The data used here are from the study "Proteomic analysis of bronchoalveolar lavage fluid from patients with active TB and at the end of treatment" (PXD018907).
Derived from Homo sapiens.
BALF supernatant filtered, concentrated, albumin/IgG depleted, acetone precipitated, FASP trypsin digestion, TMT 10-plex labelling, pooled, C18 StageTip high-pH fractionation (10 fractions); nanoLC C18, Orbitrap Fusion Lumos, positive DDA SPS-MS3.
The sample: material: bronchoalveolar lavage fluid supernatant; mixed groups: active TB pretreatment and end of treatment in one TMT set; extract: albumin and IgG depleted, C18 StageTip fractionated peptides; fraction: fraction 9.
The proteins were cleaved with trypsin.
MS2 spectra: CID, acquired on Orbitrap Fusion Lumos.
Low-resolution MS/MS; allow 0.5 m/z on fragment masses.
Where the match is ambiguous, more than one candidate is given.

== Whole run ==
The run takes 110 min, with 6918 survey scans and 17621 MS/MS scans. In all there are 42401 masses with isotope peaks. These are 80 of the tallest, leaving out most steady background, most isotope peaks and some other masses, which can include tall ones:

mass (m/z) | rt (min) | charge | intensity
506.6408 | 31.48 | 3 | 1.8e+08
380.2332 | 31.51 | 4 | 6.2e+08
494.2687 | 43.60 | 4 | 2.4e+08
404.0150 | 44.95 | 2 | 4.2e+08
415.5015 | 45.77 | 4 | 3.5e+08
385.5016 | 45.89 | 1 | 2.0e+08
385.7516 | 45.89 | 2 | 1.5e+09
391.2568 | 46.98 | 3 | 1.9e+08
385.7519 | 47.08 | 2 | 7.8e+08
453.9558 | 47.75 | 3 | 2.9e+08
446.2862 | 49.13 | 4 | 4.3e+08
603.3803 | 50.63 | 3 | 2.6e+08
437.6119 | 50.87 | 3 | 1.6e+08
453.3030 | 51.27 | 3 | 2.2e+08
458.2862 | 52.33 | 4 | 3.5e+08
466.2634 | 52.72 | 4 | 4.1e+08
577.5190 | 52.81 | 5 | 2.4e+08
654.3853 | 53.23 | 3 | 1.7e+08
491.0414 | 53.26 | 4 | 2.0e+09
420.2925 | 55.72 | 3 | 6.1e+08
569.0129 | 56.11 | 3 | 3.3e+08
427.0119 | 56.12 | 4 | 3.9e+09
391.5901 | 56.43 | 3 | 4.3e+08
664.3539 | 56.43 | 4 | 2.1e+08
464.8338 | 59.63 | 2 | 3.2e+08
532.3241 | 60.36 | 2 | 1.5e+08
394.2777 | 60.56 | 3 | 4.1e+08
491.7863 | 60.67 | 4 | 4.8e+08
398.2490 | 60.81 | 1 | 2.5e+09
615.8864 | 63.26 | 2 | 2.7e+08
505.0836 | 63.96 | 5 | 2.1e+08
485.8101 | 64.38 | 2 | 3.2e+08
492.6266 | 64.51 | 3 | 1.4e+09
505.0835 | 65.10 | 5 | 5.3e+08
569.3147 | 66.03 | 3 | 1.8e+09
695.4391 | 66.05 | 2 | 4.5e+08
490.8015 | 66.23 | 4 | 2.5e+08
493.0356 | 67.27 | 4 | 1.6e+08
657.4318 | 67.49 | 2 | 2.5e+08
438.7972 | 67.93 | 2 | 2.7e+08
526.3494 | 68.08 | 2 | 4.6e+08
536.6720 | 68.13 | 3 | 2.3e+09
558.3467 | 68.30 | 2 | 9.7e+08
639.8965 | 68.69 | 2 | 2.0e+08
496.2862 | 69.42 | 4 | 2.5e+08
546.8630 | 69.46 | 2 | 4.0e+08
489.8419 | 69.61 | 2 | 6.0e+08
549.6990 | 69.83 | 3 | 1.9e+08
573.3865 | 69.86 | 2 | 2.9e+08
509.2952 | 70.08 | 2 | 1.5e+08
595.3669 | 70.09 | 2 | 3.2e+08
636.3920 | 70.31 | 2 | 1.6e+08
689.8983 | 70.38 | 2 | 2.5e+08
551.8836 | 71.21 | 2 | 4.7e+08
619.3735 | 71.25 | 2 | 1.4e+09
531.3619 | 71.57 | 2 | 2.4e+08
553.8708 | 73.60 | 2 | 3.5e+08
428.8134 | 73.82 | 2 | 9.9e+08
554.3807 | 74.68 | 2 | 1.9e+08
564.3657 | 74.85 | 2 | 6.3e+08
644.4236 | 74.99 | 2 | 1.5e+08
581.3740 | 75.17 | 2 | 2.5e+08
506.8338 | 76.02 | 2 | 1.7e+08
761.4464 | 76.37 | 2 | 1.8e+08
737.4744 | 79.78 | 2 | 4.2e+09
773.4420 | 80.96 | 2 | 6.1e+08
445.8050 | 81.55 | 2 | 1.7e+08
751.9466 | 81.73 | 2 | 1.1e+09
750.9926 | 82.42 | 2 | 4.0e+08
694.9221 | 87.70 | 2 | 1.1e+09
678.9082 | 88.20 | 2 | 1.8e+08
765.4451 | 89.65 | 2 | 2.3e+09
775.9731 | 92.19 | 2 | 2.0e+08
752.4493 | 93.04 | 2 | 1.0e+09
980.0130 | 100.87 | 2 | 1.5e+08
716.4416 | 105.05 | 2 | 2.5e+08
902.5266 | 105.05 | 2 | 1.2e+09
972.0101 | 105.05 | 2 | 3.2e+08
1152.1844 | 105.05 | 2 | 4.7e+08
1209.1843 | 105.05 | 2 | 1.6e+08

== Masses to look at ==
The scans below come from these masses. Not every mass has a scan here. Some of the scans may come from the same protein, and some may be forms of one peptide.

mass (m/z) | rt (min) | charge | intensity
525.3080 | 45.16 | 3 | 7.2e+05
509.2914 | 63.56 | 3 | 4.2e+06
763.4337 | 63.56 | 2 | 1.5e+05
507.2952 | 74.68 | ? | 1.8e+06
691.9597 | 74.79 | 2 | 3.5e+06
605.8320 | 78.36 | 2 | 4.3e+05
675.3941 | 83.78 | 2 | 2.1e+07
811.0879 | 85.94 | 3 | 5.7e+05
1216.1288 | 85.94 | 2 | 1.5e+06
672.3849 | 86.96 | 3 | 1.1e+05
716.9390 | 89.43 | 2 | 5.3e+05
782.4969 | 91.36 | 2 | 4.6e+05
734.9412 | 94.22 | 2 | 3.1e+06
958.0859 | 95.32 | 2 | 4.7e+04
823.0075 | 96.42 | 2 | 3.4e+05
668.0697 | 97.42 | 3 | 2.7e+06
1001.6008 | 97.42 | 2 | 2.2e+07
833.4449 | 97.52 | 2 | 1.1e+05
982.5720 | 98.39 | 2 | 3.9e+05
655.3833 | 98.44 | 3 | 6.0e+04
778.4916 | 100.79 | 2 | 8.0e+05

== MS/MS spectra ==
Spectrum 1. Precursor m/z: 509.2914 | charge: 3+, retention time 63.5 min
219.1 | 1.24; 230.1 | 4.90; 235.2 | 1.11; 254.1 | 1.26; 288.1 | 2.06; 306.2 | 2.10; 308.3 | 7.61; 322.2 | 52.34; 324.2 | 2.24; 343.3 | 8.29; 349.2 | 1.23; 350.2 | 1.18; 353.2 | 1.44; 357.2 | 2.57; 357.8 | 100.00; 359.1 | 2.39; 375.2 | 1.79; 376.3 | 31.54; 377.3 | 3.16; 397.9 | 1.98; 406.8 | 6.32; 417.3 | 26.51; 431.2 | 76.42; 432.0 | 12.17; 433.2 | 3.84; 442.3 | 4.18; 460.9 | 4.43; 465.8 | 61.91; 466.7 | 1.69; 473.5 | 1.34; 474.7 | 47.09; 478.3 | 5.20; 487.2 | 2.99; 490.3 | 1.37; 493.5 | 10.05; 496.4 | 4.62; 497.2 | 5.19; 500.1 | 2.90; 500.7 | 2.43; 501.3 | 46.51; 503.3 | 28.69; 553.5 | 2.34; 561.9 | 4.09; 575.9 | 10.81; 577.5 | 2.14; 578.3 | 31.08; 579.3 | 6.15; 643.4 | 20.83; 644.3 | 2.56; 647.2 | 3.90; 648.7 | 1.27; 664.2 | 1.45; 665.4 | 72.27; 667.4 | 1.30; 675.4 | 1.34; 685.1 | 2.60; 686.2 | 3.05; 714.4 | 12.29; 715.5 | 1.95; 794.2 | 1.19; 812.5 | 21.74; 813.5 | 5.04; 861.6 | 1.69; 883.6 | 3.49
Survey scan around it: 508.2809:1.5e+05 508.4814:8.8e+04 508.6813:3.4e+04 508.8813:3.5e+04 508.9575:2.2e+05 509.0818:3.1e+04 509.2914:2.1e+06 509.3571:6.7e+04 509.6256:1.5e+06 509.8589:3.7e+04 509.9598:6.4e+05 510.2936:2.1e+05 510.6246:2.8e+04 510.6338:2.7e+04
Matches: {"[TMT6plex]-LYHAFSAMK[TMT6plex]": "secure, 99%"}
From: Plasma protease C1 inhibitor (SERPING1, P05155)
Marked peaks:
357.8  b4^2+
431.2  b5^2+
665.4  y4
465.8  b6-H2O^2+
322.2  b3^2+
474.7  b6^2+
501.3  b7-H2O^2+
376.3  y1
578.3  y3
503.3  prec-H2O^3+
812.5  y5
643.4  b3
714.4  b4
575.9  b8^2+
343.3  b1
406.8  y5^2+
579.3  y3 isotope
478.3  a2
813.5  y5 isotope
442.3  y6^2+
883.6  y6
377.3  y1 isotope
644.3  b3 isotope
715.5  b4 isotope

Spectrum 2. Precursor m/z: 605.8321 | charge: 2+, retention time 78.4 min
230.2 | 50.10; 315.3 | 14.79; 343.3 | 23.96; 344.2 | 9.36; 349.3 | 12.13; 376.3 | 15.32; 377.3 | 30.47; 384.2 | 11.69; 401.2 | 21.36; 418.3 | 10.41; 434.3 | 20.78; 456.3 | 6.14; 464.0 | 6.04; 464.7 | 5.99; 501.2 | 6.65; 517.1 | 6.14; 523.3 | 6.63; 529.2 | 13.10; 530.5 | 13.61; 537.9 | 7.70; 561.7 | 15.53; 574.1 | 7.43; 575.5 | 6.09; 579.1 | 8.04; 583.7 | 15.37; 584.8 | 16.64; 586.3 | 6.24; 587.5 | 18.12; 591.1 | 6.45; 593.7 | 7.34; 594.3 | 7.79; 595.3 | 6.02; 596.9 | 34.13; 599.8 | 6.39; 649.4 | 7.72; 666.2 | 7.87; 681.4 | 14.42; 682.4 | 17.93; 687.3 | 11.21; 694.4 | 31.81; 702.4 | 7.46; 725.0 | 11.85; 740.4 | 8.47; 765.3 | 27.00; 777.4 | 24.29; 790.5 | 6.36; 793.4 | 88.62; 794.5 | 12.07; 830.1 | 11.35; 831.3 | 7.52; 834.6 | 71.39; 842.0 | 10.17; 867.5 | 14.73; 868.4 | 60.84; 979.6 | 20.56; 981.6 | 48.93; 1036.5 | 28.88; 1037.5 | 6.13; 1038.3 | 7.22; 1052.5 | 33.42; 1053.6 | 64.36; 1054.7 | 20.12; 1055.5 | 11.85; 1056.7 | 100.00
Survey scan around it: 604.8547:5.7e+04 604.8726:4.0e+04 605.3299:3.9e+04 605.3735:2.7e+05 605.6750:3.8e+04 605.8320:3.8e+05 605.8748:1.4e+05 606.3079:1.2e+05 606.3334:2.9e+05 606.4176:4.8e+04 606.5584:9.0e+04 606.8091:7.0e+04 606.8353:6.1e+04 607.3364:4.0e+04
Matches: {"[TMT6plex]-FGPYVWGR": "secure, 99%"}
From: Aminopeptidase B (RNPEP, Q9H4A4)
Marked peaks:
793.4  b5
834.6  y7
596.9  prec-H2O^2+
694.4  b4
377.3  b1
1036.5  b7
777.4  y6
401.2  y3-NH3
434.3  b2
979.6  b6
349.3  a1
794.5  b5 isotope
418.3  y3
517.1  y4
1037.5  b7 isotope

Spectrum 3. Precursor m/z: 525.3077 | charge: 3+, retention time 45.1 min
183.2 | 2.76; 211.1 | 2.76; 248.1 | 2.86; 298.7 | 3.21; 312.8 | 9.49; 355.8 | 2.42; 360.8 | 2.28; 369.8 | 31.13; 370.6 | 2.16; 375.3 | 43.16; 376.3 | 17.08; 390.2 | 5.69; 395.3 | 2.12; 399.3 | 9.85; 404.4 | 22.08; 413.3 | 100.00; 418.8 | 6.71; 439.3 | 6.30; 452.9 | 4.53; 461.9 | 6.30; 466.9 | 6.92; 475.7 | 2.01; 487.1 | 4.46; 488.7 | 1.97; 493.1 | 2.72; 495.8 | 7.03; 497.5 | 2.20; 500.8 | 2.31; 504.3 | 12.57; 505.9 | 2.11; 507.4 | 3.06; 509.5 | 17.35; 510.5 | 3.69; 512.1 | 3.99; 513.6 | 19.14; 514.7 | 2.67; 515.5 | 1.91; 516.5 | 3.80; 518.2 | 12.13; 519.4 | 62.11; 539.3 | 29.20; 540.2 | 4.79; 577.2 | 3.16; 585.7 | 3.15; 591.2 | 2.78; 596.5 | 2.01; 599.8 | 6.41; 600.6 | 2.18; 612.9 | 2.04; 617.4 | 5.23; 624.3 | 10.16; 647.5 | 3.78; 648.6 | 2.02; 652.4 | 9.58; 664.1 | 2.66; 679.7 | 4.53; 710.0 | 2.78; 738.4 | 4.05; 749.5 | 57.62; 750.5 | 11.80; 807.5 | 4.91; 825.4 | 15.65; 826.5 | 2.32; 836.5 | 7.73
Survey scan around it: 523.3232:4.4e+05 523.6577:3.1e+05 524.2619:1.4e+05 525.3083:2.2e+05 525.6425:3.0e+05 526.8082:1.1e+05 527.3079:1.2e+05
Matches: {"[TMT6plex]-VTGHNSPLYK[TMT6plex]": "secure, 99%"}
From: Chitotriosidase-1 (CHIT1, Q13231)
Marked peaks:
413.3  b6^2+
519.4  prec-H2O^3+
749.5  y4
375.3  y4^2+
369.8  b5^2+
539.3  y2
404.4  b6-H2O^2+
509.5  b8-H2O^2+
376.3  y1
825.4  b6
518.2  b8^2+
750.5  y4 isotope
624.3  b4
652.4  y3
312.8  b4^2+
836.5  y5
418.8  y5^2+
599.8  b9^2+
461.9  b7^2+
807.5  b6-H2O
540.2  y2 isotope
738.4  b5
826.5  b6 isotope

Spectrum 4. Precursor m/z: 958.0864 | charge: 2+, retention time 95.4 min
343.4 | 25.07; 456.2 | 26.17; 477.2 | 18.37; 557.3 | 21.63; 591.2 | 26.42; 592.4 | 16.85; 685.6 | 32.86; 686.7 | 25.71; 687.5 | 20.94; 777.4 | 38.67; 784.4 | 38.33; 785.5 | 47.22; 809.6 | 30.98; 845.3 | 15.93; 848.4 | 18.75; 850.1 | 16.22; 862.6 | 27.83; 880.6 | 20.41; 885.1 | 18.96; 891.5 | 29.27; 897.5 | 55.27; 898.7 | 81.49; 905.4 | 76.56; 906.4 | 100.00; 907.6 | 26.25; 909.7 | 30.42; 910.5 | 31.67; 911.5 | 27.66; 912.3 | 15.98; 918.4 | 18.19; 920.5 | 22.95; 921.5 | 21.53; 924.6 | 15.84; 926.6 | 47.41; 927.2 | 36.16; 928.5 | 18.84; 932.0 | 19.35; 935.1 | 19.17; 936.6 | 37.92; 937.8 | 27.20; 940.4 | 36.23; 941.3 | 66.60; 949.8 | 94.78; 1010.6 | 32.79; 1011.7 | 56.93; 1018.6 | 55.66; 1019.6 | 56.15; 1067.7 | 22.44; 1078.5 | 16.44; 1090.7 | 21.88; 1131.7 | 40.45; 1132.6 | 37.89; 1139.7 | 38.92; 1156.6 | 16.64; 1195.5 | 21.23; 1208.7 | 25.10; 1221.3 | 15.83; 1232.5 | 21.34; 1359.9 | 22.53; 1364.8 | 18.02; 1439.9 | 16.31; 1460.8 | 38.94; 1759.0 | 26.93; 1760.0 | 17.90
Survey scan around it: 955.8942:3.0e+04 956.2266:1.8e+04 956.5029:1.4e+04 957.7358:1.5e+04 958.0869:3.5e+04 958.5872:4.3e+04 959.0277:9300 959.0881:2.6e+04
Matches: {"[TMT6plex]-LLTQVLLGAGENTK[TMT6plex]": "secure, 99%"}
From: Plasma protease C1 inhibitor (SERPING1, P05155)
Marked peaks:
905.4  y7
1018.6  y8
897.5  b6
1131.7  y9
777.4  y5
784.4  b5
685.6  b4
1010.6  b7
591.2  y3
456.2  b2
343.4  b1
1067.7  b8
557.3  b3
1195.5  b10
880.6  b6-NH3
848.4  y6
477.2  y2

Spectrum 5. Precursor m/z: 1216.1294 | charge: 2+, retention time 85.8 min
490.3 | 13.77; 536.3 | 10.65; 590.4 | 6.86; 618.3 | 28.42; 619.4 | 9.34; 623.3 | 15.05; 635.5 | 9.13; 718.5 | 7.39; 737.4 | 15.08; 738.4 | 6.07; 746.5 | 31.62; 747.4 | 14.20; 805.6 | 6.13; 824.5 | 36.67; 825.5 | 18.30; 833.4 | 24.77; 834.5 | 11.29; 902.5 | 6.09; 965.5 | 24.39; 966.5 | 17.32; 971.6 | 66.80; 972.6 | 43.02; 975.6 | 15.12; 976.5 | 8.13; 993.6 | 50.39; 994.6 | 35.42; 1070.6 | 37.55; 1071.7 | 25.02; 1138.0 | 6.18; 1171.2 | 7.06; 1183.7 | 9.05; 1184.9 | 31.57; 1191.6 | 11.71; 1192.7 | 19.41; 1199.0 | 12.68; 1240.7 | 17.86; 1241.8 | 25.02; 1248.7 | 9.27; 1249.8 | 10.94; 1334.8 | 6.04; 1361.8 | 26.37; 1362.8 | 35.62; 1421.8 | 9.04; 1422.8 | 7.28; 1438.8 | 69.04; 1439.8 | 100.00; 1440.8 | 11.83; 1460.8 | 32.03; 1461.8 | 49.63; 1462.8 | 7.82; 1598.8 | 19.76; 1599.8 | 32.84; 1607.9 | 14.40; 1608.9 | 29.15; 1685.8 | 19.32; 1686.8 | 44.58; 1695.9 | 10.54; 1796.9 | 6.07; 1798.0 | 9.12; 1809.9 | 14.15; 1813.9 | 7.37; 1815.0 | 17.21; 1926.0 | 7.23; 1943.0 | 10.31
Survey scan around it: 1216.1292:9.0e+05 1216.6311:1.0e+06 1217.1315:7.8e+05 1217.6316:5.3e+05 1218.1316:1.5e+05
Matches: {"[TMT6plex]-LFQQSC[Carbamidomethyl]PTGLVFSNSC[Carbamidomethyl]K[TMT6plex]": "secure, 99%"}
From: Chitotriosidase-1 (CHIT1, Q13231)
Marked peaks:
1438.8  y11
971.6  y6
993.6  b6
972.6  y6 isotope
1070.6  y7
824.5  y5
994.6  b6 isotope
1460.8  b11
746.5  b4
618.3  b3
1361.8  b10
1071.7  y7 isotope
833.4  b5
965.5  a6
1598.8  y12
1685.8  y13
825.5  y5 isotope
1240.7  y9
975.6  b6-H2O
737.4  y4
623.3  y3
1607.9  b12
747.4  b4 isotope
490.3  b2
1191.6  b8
834.5  b5 isotope
536.3  y2
619.4  b3 isotope
1248.7  b9
1183.7  y8
1421.8  y11-NH3
718.5  a4
1813.9  y14
1422.8  y11-NH3 isotope
590.4  a3
805.6  a5
738.4  y4 isotope
1796.9  y14-NH3

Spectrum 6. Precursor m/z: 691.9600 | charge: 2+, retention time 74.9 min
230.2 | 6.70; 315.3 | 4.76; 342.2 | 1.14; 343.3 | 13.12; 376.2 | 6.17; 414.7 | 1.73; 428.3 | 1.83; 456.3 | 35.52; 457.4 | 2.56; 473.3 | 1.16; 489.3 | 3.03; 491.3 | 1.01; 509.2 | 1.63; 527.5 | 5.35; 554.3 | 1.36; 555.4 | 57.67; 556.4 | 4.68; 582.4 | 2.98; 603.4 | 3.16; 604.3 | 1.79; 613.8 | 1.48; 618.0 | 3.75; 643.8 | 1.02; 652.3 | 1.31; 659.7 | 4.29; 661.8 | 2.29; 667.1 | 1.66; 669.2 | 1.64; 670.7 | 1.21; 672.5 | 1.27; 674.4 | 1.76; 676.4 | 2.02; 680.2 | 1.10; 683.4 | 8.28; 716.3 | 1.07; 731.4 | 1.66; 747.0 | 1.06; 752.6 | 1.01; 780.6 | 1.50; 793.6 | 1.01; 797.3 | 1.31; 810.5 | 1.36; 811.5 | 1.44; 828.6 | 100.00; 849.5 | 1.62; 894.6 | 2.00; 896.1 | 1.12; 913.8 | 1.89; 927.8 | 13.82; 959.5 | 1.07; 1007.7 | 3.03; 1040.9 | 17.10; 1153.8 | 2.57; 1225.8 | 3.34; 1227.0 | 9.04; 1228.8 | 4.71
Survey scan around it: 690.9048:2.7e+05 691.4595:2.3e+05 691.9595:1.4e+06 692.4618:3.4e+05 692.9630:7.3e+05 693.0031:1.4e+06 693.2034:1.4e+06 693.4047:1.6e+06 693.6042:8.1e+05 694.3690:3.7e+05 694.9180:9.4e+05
Matches: {"[TMT6plex]-ILVPQNLK[TMT6plex]": "secure, 99%"}
From: Plasma protease C1 inhibitor (SERPING1, P05155)
Marked peaks:
828.6  y5
555.4  b3
456.3  b2
1040.9  y7
927.8  y6
343.3  b1
376.2  y1
527.5  a3
315.3  a1
556.4  b3 isotope
603.4  y3
1007.7  b7
489.3  y2
457.4  b2 isotope
894.6  b6
780.6  b5

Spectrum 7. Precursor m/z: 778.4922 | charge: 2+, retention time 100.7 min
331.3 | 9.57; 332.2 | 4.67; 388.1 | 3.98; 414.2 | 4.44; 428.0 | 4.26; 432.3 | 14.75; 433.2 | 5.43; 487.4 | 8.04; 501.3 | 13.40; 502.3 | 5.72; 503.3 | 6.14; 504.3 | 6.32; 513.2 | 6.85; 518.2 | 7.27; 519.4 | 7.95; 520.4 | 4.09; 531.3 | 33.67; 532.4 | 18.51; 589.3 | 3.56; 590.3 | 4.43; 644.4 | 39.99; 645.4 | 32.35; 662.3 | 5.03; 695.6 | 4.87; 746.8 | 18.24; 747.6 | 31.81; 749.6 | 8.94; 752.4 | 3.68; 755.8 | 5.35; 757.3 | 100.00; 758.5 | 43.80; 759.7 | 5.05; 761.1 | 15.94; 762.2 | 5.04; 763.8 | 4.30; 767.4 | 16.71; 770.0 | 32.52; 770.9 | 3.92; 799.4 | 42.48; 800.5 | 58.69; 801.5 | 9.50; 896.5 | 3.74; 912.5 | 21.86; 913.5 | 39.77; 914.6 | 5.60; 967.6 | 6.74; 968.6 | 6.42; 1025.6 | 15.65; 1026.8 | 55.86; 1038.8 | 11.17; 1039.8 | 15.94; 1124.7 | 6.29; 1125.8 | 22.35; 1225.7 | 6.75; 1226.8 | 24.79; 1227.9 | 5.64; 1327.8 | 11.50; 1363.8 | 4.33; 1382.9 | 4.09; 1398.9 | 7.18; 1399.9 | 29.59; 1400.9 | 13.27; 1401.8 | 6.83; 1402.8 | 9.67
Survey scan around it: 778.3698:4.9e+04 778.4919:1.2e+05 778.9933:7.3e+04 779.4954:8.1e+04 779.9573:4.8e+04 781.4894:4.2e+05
Matches: {"[TMT6plex]-TTVILPLAPFVR": "secure, 99%"}
From: Neural cell adhesion molecule L1-like protein (CHL1, O00533)
Marked peaks:
757.3  b5
799.4  y7
644.4  b4
531.3  b3
912.5  y8
1025.6  y9
432.3  b2
501.3  y4-NH3
1038.8  b8
331.3  b1
518.2  y4
1225.7  y11
967.6  b7
1124.7  y10
503.3  a3
502.3  y4-NH3 isotope
433.2  b2 isotope
414.2  b2-H2O
1363.8  b11-H2O
589.3  y5

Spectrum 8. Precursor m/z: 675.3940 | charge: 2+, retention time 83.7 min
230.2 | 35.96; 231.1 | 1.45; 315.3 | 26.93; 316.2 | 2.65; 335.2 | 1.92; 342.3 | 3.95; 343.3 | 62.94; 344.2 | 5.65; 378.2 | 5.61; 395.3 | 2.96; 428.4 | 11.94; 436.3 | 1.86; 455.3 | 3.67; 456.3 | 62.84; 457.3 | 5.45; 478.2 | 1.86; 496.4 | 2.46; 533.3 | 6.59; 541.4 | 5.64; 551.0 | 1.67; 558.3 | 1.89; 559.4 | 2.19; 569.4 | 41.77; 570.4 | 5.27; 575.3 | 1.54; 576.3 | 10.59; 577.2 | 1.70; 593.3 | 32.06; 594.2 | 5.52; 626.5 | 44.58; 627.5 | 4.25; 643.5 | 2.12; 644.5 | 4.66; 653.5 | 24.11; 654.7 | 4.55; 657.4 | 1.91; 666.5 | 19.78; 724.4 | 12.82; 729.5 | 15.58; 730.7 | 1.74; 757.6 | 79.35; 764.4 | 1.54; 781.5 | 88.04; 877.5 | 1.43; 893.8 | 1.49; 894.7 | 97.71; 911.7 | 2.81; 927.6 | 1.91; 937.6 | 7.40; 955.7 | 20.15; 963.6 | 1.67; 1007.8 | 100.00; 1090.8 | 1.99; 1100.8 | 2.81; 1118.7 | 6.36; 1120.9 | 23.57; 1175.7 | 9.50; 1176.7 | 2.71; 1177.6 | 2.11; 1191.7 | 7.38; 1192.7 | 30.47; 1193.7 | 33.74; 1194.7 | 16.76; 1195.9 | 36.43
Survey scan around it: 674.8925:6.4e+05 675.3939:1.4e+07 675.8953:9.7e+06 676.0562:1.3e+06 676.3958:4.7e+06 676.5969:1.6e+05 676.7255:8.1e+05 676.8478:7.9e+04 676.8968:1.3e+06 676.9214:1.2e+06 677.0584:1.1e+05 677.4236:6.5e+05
Matches: {"[TMT6plex]-LILGMPTYGR": "secure, 99%"}
From: Chitotriosidase-1 (CHIT1, Q13231)
Marked peaks:
781.5  y7
757.6  b5
343.3  b1
456.3  b2
626.5  b4
569.4  b3
593.3  y5
315.3  a1
955.7  b7
666.5  prec-H2O^2+
729.5  a5
724.4  y6
428.4  a2
576.3  y5-NH3
1175.7  b9
937.6  b7-H2O
1118.7  b8
541.4  a3
378.2  y3-NH3
594.2  y5 isotope
457.3  b2 isotope
570.4  b3 isotope
627.5  b4 isotope
395.3  y3
1100.8  b8-H2O
1176.7  b9 isotope
496.4  y4
577.2  y5-NH3 isotope
575.3  y5-H2O

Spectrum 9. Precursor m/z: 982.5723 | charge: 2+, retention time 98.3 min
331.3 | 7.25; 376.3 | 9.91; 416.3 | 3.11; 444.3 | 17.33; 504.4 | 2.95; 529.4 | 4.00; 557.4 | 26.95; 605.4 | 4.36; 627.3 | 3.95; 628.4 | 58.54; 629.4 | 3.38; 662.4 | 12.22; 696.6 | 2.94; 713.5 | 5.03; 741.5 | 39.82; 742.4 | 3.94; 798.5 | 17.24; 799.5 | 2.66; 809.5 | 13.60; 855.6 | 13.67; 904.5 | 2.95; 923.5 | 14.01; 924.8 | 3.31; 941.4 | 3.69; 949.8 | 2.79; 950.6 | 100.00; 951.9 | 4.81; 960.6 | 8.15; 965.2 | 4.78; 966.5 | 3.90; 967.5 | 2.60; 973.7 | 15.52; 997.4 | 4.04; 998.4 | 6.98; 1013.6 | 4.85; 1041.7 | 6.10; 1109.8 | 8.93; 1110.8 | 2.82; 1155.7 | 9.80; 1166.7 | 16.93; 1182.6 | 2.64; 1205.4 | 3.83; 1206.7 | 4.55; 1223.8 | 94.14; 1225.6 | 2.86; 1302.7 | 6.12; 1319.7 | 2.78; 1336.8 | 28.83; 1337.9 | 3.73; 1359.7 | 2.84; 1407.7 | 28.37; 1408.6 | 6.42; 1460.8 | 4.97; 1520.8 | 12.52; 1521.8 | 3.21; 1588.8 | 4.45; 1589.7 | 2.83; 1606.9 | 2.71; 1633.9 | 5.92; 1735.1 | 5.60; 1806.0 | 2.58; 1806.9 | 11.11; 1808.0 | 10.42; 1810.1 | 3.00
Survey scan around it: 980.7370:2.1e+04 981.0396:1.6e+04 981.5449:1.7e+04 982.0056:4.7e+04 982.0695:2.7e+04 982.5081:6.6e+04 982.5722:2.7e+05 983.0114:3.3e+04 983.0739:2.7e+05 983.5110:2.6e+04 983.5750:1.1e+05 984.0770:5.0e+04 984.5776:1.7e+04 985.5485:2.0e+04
Matches: {"[TMT6plex]-TLLAIGGWNFGTQK[TMT6plex]": "secure, 99%"}
From: Chitotriosidase-1 (CHIT1, Q13231)
Marked peaks:
1223.8  y9
628.4  b4
741.5  b5
1336.8  y10
1407.7  y11
557.4  b3
444.3  b2
798.5  b6
1166.7  y8
973.7  prec-H2O^2+
923.5  y6
855.6  b7
809.5  y5
1520.8  y12
662.4  y4
376.3  y1
1155.7  b9
1109.8  y7
331.3  b1
1408.6  y11 isotope
1302.7  b10
1041.7  b8
1633.9  y13
713.5  a5
1460.8  b12
1013.6  a8
1206.7  y9-NH3
1588.8  b13
605.4  y3
529.4  a3
742.4  b5 isotope
1337.9  y10 isotope
629.4  b4 isotope
1521.8  y12 isotope
416.3  a2
504.4  y2
1359.7  b11
1589.7  b13 isotope
1110.8  y7 isotope
1319.7  y10-NH3
799.5  b6 isotope

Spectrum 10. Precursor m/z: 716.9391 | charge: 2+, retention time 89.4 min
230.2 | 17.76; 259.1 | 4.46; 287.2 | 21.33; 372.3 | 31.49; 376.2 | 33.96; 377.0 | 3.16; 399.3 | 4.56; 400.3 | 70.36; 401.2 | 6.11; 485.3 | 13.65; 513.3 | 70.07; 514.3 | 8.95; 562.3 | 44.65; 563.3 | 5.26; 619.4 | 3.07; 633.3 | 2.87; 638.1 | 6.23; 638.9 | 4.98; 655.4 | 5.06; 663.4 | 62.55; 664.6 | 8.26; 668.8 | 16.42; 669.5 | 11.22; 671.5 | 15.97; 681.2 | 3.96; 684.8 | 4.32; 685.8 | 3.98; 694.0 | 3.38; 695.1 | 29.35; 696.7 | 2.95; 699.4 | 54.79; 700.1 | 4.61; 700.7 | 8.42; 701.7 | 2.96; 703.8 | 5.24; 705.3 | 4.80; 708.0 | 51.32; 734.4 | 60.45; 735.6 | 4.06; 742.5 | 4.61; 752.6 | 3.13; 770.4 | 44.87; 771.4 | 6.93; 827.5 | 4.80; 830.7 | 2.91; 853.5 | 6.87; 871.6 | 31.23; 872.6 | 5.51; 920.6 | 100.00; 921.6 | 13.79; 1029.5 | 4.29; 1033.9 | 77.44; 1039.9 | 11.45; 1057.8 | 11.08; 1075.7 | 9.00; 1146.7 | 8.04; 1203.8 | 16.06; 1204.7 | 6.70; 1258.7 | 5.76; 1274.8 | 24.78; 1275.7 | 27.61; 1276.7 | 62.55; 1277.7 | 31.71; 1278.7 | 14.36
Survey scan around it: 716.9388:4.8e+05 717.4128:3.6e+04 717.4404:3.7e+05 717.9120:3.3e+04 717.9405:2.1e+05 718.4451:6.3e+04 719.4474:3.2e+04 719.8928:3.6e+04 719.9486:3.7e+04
Matches: {"[TMT6plex]-GIIWATWK[TMT6plex]": "secure, 99%"}
From: Fibrinogen gamma chain (FGG, P02679)
Marked peaks:
920.6  y5
400.3  b2
513.3  b3
663.4  y3
734.4  y4
699.4  b4
708.0  prec-H2O^2+
770.4  b5
562.3  y2
376.2  y1
372.3  a2
871.6  b6
287.2  b1
671.5  a4
921.6  y5 isotope
485.3  a3
1057.8  b7
514.3  b3 isotope
1146.7  y7
771.4  b5 isotope
853.5  b6-H2O
401.2  b2 isotope
872.6  b6 isotope
563.3  y2 isotope
742.5  a5
259.1  a1
1029.5  a7
735.6  y4 isotope
377.0  y1 isotope

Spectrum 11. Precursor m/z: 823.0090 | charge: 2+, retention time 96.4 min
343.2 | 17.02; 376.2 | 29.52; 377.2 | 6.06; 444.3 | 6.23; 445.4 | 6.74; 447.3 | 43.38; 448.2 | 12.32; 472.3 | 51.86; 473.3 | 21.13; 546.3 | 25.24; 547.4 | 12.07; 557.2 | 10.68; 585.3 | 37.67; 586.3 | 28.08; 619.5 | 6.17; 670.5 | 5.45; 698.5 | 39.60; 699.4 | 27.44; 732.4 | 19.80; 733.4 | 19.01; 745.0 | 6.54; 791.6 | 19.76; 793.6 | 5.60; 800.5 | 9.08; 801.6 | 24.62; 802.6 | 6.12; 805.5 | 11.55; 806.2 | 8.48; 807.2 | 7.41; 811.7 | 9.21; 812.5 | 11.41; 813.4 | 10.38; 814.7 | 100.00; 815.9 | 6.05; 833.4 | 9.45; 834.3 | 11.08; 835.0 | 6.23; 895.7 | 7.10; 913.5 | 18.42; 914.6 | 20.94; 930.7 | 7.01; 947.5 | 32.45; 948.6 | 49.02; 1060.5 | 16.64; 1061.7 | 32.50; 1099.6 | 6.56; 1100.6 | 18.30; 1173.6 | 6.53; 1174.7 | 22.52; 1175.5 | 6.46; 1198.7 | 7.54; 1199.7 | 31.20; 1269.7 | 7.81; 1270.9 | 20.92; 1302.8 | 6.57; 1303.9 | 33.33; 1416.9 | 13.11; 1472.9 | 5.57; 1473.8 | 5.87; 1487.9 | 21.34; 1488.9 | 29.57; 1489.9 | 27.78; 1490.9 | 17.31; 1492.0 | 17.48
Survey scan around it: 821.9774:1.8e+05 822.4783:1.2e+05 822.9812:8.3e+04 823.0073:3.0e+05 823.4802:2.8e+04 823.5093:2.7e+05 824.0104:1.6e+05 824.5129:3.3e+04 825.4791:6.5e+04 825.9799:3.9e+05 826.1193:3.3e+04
Matches: {"[TMT6plex]-LELINTWVAK[TMT6plex]": "secure, 99%"}
From: Plasma protease C1 inhibitor (SERPING1, P05155)
Marked peaks:
472.3  b2
447.3  y2
698.5  b4
585.3  b3
947.5  y6
376.2  y1
546.3  y3
473.3  b2 isotope
732.4  y4
913.5  b6
343.2  b1
1060.5  y7
448.2  y2 isotope
547.4  y3 isotope
812.5  b5
833.4  y5
1269.7  b9
1198.7  b8
1302.8  y9
1099.6  b7
1173.6  y8
444.3  a2
377.2  y1 isotope
670.5  a4

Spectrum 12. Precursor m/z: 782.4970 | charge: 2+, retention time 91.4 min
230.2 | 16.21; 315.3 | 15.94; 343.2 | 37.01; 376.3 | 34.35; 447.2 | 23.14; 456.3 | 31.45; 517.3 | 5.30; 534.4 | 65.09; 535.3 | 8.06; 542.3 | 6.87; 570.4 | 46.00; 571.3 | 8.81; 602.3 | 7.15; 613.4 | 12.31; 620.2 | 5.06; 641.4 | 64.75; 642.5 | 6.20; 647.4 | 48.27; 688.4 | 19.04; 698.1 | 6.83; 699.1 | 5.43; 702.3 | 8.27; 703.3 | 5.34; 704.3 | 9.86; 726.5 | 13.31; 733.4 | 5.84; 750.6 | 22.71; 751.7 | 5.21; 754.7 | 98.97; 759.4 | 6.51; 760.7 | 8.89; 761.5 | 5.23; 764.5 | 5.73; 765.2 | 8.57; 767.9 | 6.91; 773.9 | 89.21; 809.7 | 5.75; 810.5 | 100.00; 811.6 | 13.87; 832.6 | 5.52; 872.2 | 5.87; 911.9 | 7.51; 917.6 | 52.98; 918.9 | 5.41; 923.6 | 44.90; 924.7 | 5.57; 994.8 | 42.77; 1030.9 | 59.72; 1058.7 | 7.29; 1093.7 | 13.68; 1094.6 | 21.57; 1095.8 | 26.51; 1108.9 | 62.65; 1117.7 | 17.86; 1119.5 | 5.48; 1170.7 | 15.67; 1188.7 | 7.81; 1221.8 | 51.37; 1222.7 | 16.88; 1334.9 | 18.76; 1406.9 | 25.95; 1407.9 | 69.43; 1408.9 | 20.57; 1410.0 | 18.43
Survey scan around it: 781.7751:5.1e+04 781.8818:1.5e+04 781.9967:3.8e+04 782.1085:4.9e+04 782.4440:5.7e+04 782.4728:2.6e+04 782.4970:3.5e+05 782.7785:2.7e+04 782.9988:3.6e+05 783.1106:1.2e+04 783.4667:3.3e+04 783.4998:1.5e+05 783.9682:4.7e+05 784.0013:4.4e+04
Matches: {"[TMT6plex]-LLNAIYLSAK[TMT6plex]": "secure, 99%"}
From: Plasma protease C1 inhibitor (SERPING1, P05155)
Marked peaks:
810.5  y5
773.9  prec-H2O^2+
534.4  y3
641.4  b4
917.6  b6
1221.8  y9
647.4  y4
570.4  b3
923.6  y6
994.8  y7
343.2  b1
376.3  y1
456.3  b2
447.2  y2
1117.7  b8
1222.7  y9 isotope
315.3  a1
1170.7  b9-H2O
811.6  y5 isotope
726.5  a5
613.4  a4
571.3  b3 isotope
535.3  y3 isotope
1188.7  b9
602.3  y9-H2O^2+
542.3  a3
642.5  b4 isotope
924.7  y6 isotope
517.3  y3-NH3

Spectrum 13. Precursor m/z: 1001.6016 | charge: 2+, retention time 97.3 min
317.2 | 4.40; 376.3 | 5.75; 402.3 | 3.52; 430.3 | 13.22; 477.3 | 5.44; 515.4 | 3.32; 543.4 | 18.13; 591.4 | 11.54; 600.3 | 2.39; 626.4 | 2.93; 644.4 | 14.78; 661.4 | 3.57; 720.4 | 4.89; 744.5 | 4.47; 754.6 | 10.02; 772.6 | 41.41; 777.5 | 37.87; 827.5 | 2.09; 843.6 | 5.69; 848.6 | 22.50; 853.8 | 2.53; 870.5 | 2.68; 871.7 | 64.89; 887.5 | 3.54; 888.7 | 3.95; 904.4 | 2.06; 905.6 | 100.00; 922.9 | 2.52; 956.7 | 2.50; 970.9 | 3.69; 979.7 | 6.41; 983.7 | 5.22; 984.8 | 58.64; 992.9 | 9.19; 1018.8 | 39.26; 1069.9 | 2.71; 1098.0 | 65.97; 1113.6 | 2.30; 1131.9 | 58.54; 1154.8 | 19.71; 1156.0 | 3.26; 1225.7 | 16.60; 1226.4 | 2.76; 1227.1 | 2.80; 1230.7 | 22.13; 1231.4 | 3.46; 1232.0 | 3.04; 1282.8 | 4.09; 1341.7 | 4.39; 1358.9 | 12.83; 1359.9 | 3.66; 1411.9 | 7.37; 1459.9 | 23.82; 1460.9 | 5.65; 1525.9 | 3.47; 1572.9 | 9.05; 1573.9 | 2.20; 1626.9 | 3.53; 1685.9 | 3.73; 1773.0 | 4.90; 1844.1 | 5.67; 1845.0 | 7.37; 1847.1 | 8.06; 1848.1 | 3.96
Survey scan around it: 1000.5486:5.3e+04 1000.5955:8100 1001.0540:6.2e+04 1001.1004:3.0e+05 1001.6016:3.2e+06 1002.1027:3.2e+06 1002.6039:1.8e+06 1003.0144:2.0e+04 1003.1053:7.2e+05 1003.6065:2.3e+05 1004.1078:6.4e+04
Compared with scan 4, the neutral mass is about 87.03 Da heavier. Recurring here: scan 4's y2, y3, y5, y6, y7, y8 and y9. Moved by the same mass: that scan's b1 to 430.3 (b2 here), b2 to 543.4 (b3 here), b3 to 644.4 (b4 here), b4 to 772.6 (b5 here), b5 to 871.7 (b6 here).
Matches: {"[TMT6plex]-SLLTQVLLGAGENTK[TMT6plex]": "secure, 99%"}
From: Plasma protease C1 inhibitor (SERPING1, P05155)
Marked peaks:
905.6  y7
1098.0  b8
871.7  b6
984.8  b7
1131.9  y9
772.6  b5
1018.8  y8
777.5  y5
1459.9  y12
848.6  y6
1230.7  y10
1154.8  b9
543.4  b3
1225.7  b10
644.4  b4
430.3  b2
1358.9  y11
591.4  y3
754.6  b5-H2O
992.9  prec-H2O^2+
1572.9  y13
1411.9  b12
376.3  y1
1460.9  y12 isotope
477.3  y2
720.4  y4
744.5  a5
317.2  b1
1341.7  y11-NH3
1282.8  b11
888.7  y7-NH3
1685.9  y14
1359.9  y11 isotope
887.5  y7-H2O
1626.9  b14
402.3  a2
1525.9  b13
515.4  a3
1156.0  b9 isotope
626.4  b4-H2O
1069.9  a8
853.8  b6-H2O
956.7  a7
1113.6  y9-H2O
1573.9  y13 isotope

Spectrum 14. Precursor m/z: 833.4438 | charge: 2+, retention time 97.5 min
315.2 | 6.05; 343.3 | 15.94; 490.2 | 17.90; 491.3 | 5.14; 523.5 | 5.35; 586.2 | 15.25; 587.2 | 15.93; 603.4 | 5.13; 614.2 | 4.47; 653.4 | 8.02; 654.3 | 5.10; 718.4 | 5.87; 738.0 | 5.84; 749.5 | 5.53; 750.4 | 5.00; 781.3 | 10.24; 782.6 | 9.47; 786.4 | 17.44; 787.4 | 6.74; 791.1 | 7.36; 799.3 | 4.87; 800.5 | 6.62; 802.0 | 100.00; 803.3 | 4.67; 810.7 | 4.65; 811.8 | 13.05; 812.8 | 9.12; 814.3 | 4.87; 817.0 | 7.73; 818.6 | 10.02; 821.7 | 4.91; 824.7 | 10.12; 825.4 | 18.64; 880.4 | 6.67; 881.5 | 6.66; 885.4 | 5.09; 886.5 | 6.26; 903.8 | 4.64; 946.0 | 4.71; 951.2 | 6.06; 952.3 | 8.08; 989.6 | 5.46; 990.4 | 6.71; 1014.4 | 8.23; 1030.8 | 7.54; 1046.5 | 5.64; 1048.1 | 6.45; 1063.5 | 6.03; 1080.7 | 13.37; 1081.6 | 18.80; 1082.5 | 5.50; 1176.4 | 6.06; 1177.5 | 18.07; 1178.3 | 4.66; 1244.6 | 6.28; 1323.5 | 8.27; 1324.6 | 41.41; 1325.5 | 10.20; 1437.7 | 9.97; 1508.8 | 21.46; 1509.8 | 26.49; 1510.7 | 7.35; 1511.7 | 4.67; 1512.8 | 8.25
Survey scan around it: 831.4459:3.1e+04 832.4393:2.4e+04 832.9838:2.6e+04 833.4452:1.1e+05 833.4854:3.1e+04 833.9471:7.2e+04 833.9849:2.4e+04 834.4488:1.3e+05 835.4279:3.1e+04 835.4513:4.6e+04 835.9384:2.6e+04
Matches: {"[TMT6plex]-LFYQVAEYTFR": "secure, 98%"}
From: N-acylglucosamine 2-epimerase (RENBP, P51606)
Marked peaks:
825.4  prec-NH3^2+
490.2  b2
786.4  y6
343.3  b1
586.2  y4
781.3  b4
824.7  prec-H2O^2+
1323.5  y10
653.4  b3 or y10-H2O^2+
787.4  y6 isotope
880.4  b5
1176.4  y9
315.2  a1
1063.5  b7-NH3
491.3  b2 isotope
885.4  y7

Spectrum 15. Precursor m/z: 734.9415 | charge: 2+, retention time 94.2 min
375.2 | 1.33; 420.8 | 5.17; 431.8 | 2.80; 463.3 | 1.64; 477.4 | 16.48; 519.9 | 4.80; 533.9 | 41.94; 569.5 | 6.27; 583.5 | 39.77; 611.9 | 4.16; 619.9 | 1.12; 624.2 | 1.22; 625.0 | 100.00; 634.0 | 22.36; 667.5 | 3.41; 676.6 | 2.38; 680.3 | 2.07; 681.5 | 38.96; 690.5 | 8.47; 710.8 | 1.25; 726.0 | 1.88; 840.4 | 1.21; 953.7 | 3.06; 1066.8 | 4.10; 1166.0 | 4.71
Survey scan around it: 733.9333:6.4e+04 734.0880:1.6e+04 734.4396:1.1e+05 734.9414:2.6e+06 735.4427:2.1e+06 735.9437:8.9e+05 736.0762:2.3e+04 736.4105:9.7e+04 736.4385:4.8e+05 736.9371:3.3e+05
Matches: {"[TMT6plex]-LLSHC[Carbamidomethyl]LLVTLA": "secure, 99%"}
From: Hemoglobin subunit alpha (HBA1, P69905) (or a close relative)
Marked peaks:
533.9  b7^2+
583.5  b8^2+
634.0  b9^2+
477.4  b6^2+
690.5  b10^2+
420.8  b5^2+
1166.0  b8
1066.8  b7
953.7  b6

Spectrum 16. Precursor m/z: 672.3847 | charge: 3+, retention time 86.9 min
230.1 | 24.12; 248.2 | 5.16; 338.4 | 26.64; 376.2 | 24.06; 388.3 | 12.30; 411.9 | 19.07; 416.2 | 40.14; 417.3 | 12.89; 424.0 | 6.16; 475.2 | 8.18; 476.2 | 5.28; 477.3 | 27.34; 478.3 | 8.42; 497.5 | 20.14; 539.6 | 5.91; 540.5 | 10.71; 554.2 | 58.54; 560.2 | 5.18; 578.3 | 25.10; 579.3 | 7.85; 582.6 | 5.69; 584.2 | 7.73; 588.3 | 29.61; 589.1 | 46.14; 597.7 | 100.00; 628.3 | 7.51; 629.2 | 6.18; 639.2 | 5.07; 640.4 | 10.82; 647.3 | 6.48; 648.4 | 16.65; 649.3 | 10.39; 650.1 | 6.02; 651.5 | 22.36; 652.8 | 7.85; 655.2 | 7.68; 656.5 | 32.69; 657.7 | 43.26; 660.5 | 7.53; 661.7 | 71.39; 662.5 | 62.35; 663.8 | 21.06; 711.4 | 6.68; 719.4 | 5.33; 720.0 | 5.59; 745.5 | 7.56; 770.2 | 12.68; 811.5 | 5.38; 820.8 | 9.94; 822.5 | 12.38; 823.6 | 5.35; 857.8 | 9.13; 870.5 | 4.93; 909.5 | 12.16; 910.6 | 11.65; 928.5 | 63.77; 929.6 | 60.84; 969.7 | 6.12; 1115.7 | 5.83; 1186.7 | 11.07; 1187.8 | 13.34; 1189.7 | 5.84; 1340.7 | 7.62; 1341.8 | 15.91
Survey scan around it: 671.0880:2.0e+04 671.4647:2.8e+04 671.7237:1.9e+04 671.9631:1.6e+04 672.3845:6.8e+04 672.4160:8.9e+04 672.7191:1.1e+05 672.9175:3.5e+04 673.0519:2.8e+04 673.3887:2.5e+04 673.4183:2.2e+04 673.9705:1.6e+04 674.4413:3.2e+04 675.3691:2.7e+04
Matches: {"[TMT6plex]-ALERM[Oxidation]FLSFPTTK[TMT6plex]": "secure, 99%"}
From: Hemoglobin subunit alpha (HBA1, P69905) (or a close relative)
Marked peaks:
597.7  b8^2+
661.7  b9-H2O^2+
554.2  b7^2+
588.3  b8-H2O^2+
477.3  y2
338.4  y4^2+
578.3  y3
376.2  y1
497.5  b6^2+
411.9  y5^2+
770.2  b11^2+
822.5  y5
909.5  y6
820.8  b12^2+
857.8  y12^2+
478.3  y2 isotope
579.3  y3 isotope
1340.7  b9
424.0  b5^2+
811.5  b12-H2O^2+
823.6  y5 isotope
719.4  b10^2+
560.2  y3-H2O

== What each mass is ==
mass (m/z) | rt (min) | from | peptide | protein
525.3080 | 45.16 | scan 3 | [TMT6plex]-VTGHNSPLYK[TMT6plex] | CHIT1
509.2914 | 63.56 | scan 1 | [TMT6plex]-LYHAFSAMK[TMT6plex] | SERPING1
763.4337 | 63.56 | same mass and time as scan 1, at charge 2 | [TMT6plex]-LYHAFSAMK[TMT6plex] | SERPING1
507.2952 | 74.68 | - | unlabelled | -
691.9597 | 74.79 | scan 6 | [TMT6plex]-ILVPQNLK[TMT6plex] | SERPING1
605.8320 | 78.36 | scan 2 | [TMT6plex]-FGPYVWGR | RNPEP
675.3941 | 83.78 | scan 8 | [TMT6plex]-LILGMPTYGR | CHIT1
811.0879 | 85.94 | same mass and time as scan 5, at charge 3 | [TMT6plex]-LFQQSC[Carbamidomethyl]PTGLVFSNSC[Carbamidomethyl]K[TMT6plex] | CHIT1
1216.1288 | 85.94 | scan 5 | [TMT6plex]-LFQQSC[Carbamidomethyl]PTGLVFSNSC[Carbamidomethyl]K[TMT6plex] | CHIT1
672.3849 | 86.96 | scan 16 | [TMT6plex]-ALERM[Oxidation]FLSFPTTK[TMT6plex] | HBA1 (or a close relative)
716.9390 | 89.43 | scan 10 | [TMT6plex]-GIIWATWK[TMT6plex] | FGG
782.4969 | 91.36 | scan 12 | [TMT6plex]-LLNAIYLSAK[TMT6plex] | SERPING1
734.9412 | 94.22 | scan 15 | [TMT6plex]-LLSHC[Carbamidomethyl]LLVTLA | HBA1 (or a close relative)
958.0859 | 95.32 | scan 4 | [TMT6plex]-LLTQVLLGAGENTK[TMT6plex] | SERPING1
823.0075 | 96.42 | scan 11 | [TMT6plex]-LELINTWVAK[TMT6plex] | SERPING1
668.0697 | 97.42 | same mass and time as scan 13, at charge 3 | [TMT6plex]-SLLTQVLLGAGENTK[TMT6plex] | SERPING1
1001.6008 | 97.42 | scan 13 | [TMT6plex]-SLLTQVLLGAGENTK[TMT6plex] | SERPING1
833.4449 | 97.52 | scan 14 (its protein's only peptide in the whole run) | [TMT6plex]-LFYQVAEYTFR | RENBP (rests on one peptide)
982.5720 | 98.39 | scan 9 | [TMT6plex]-TLLAIGGWNFGTQK[TMT6plex] | CHIT1
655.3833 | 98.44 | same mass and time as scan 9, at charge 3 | [TMT6plex]-TLLAIGGWNFGTQK[TMT6plex] | CHIT1
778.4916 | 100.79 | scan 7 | [TMT6plex]-TTVILPLAPFVR | CHL1

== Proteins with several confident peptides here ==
- Scans 1, 4, 6, 11, 12 and 13: 6 peptides of Plasma protease C1 inhibitor (SERPING1, P05155). These scans cover residues 153-161, 176-190, 259-268, 289-298 and 357-364 of its 500 residues.
- Scans 3, 5, 8 and 9: 4 peptides of Chitotriosidase-1 (CHIT1, Q13231). These scans cover residues 92-105, 221-230, 260-269 and 445-461 of its 466 residues.
- Scans 15 and 16: 2 peptides of Hemoglobin subunit alpha (HBA1, P69905). These scans cover residues 29-41 and 101-111 of its 142 residues. 1 of the peptides could also come from a close relative.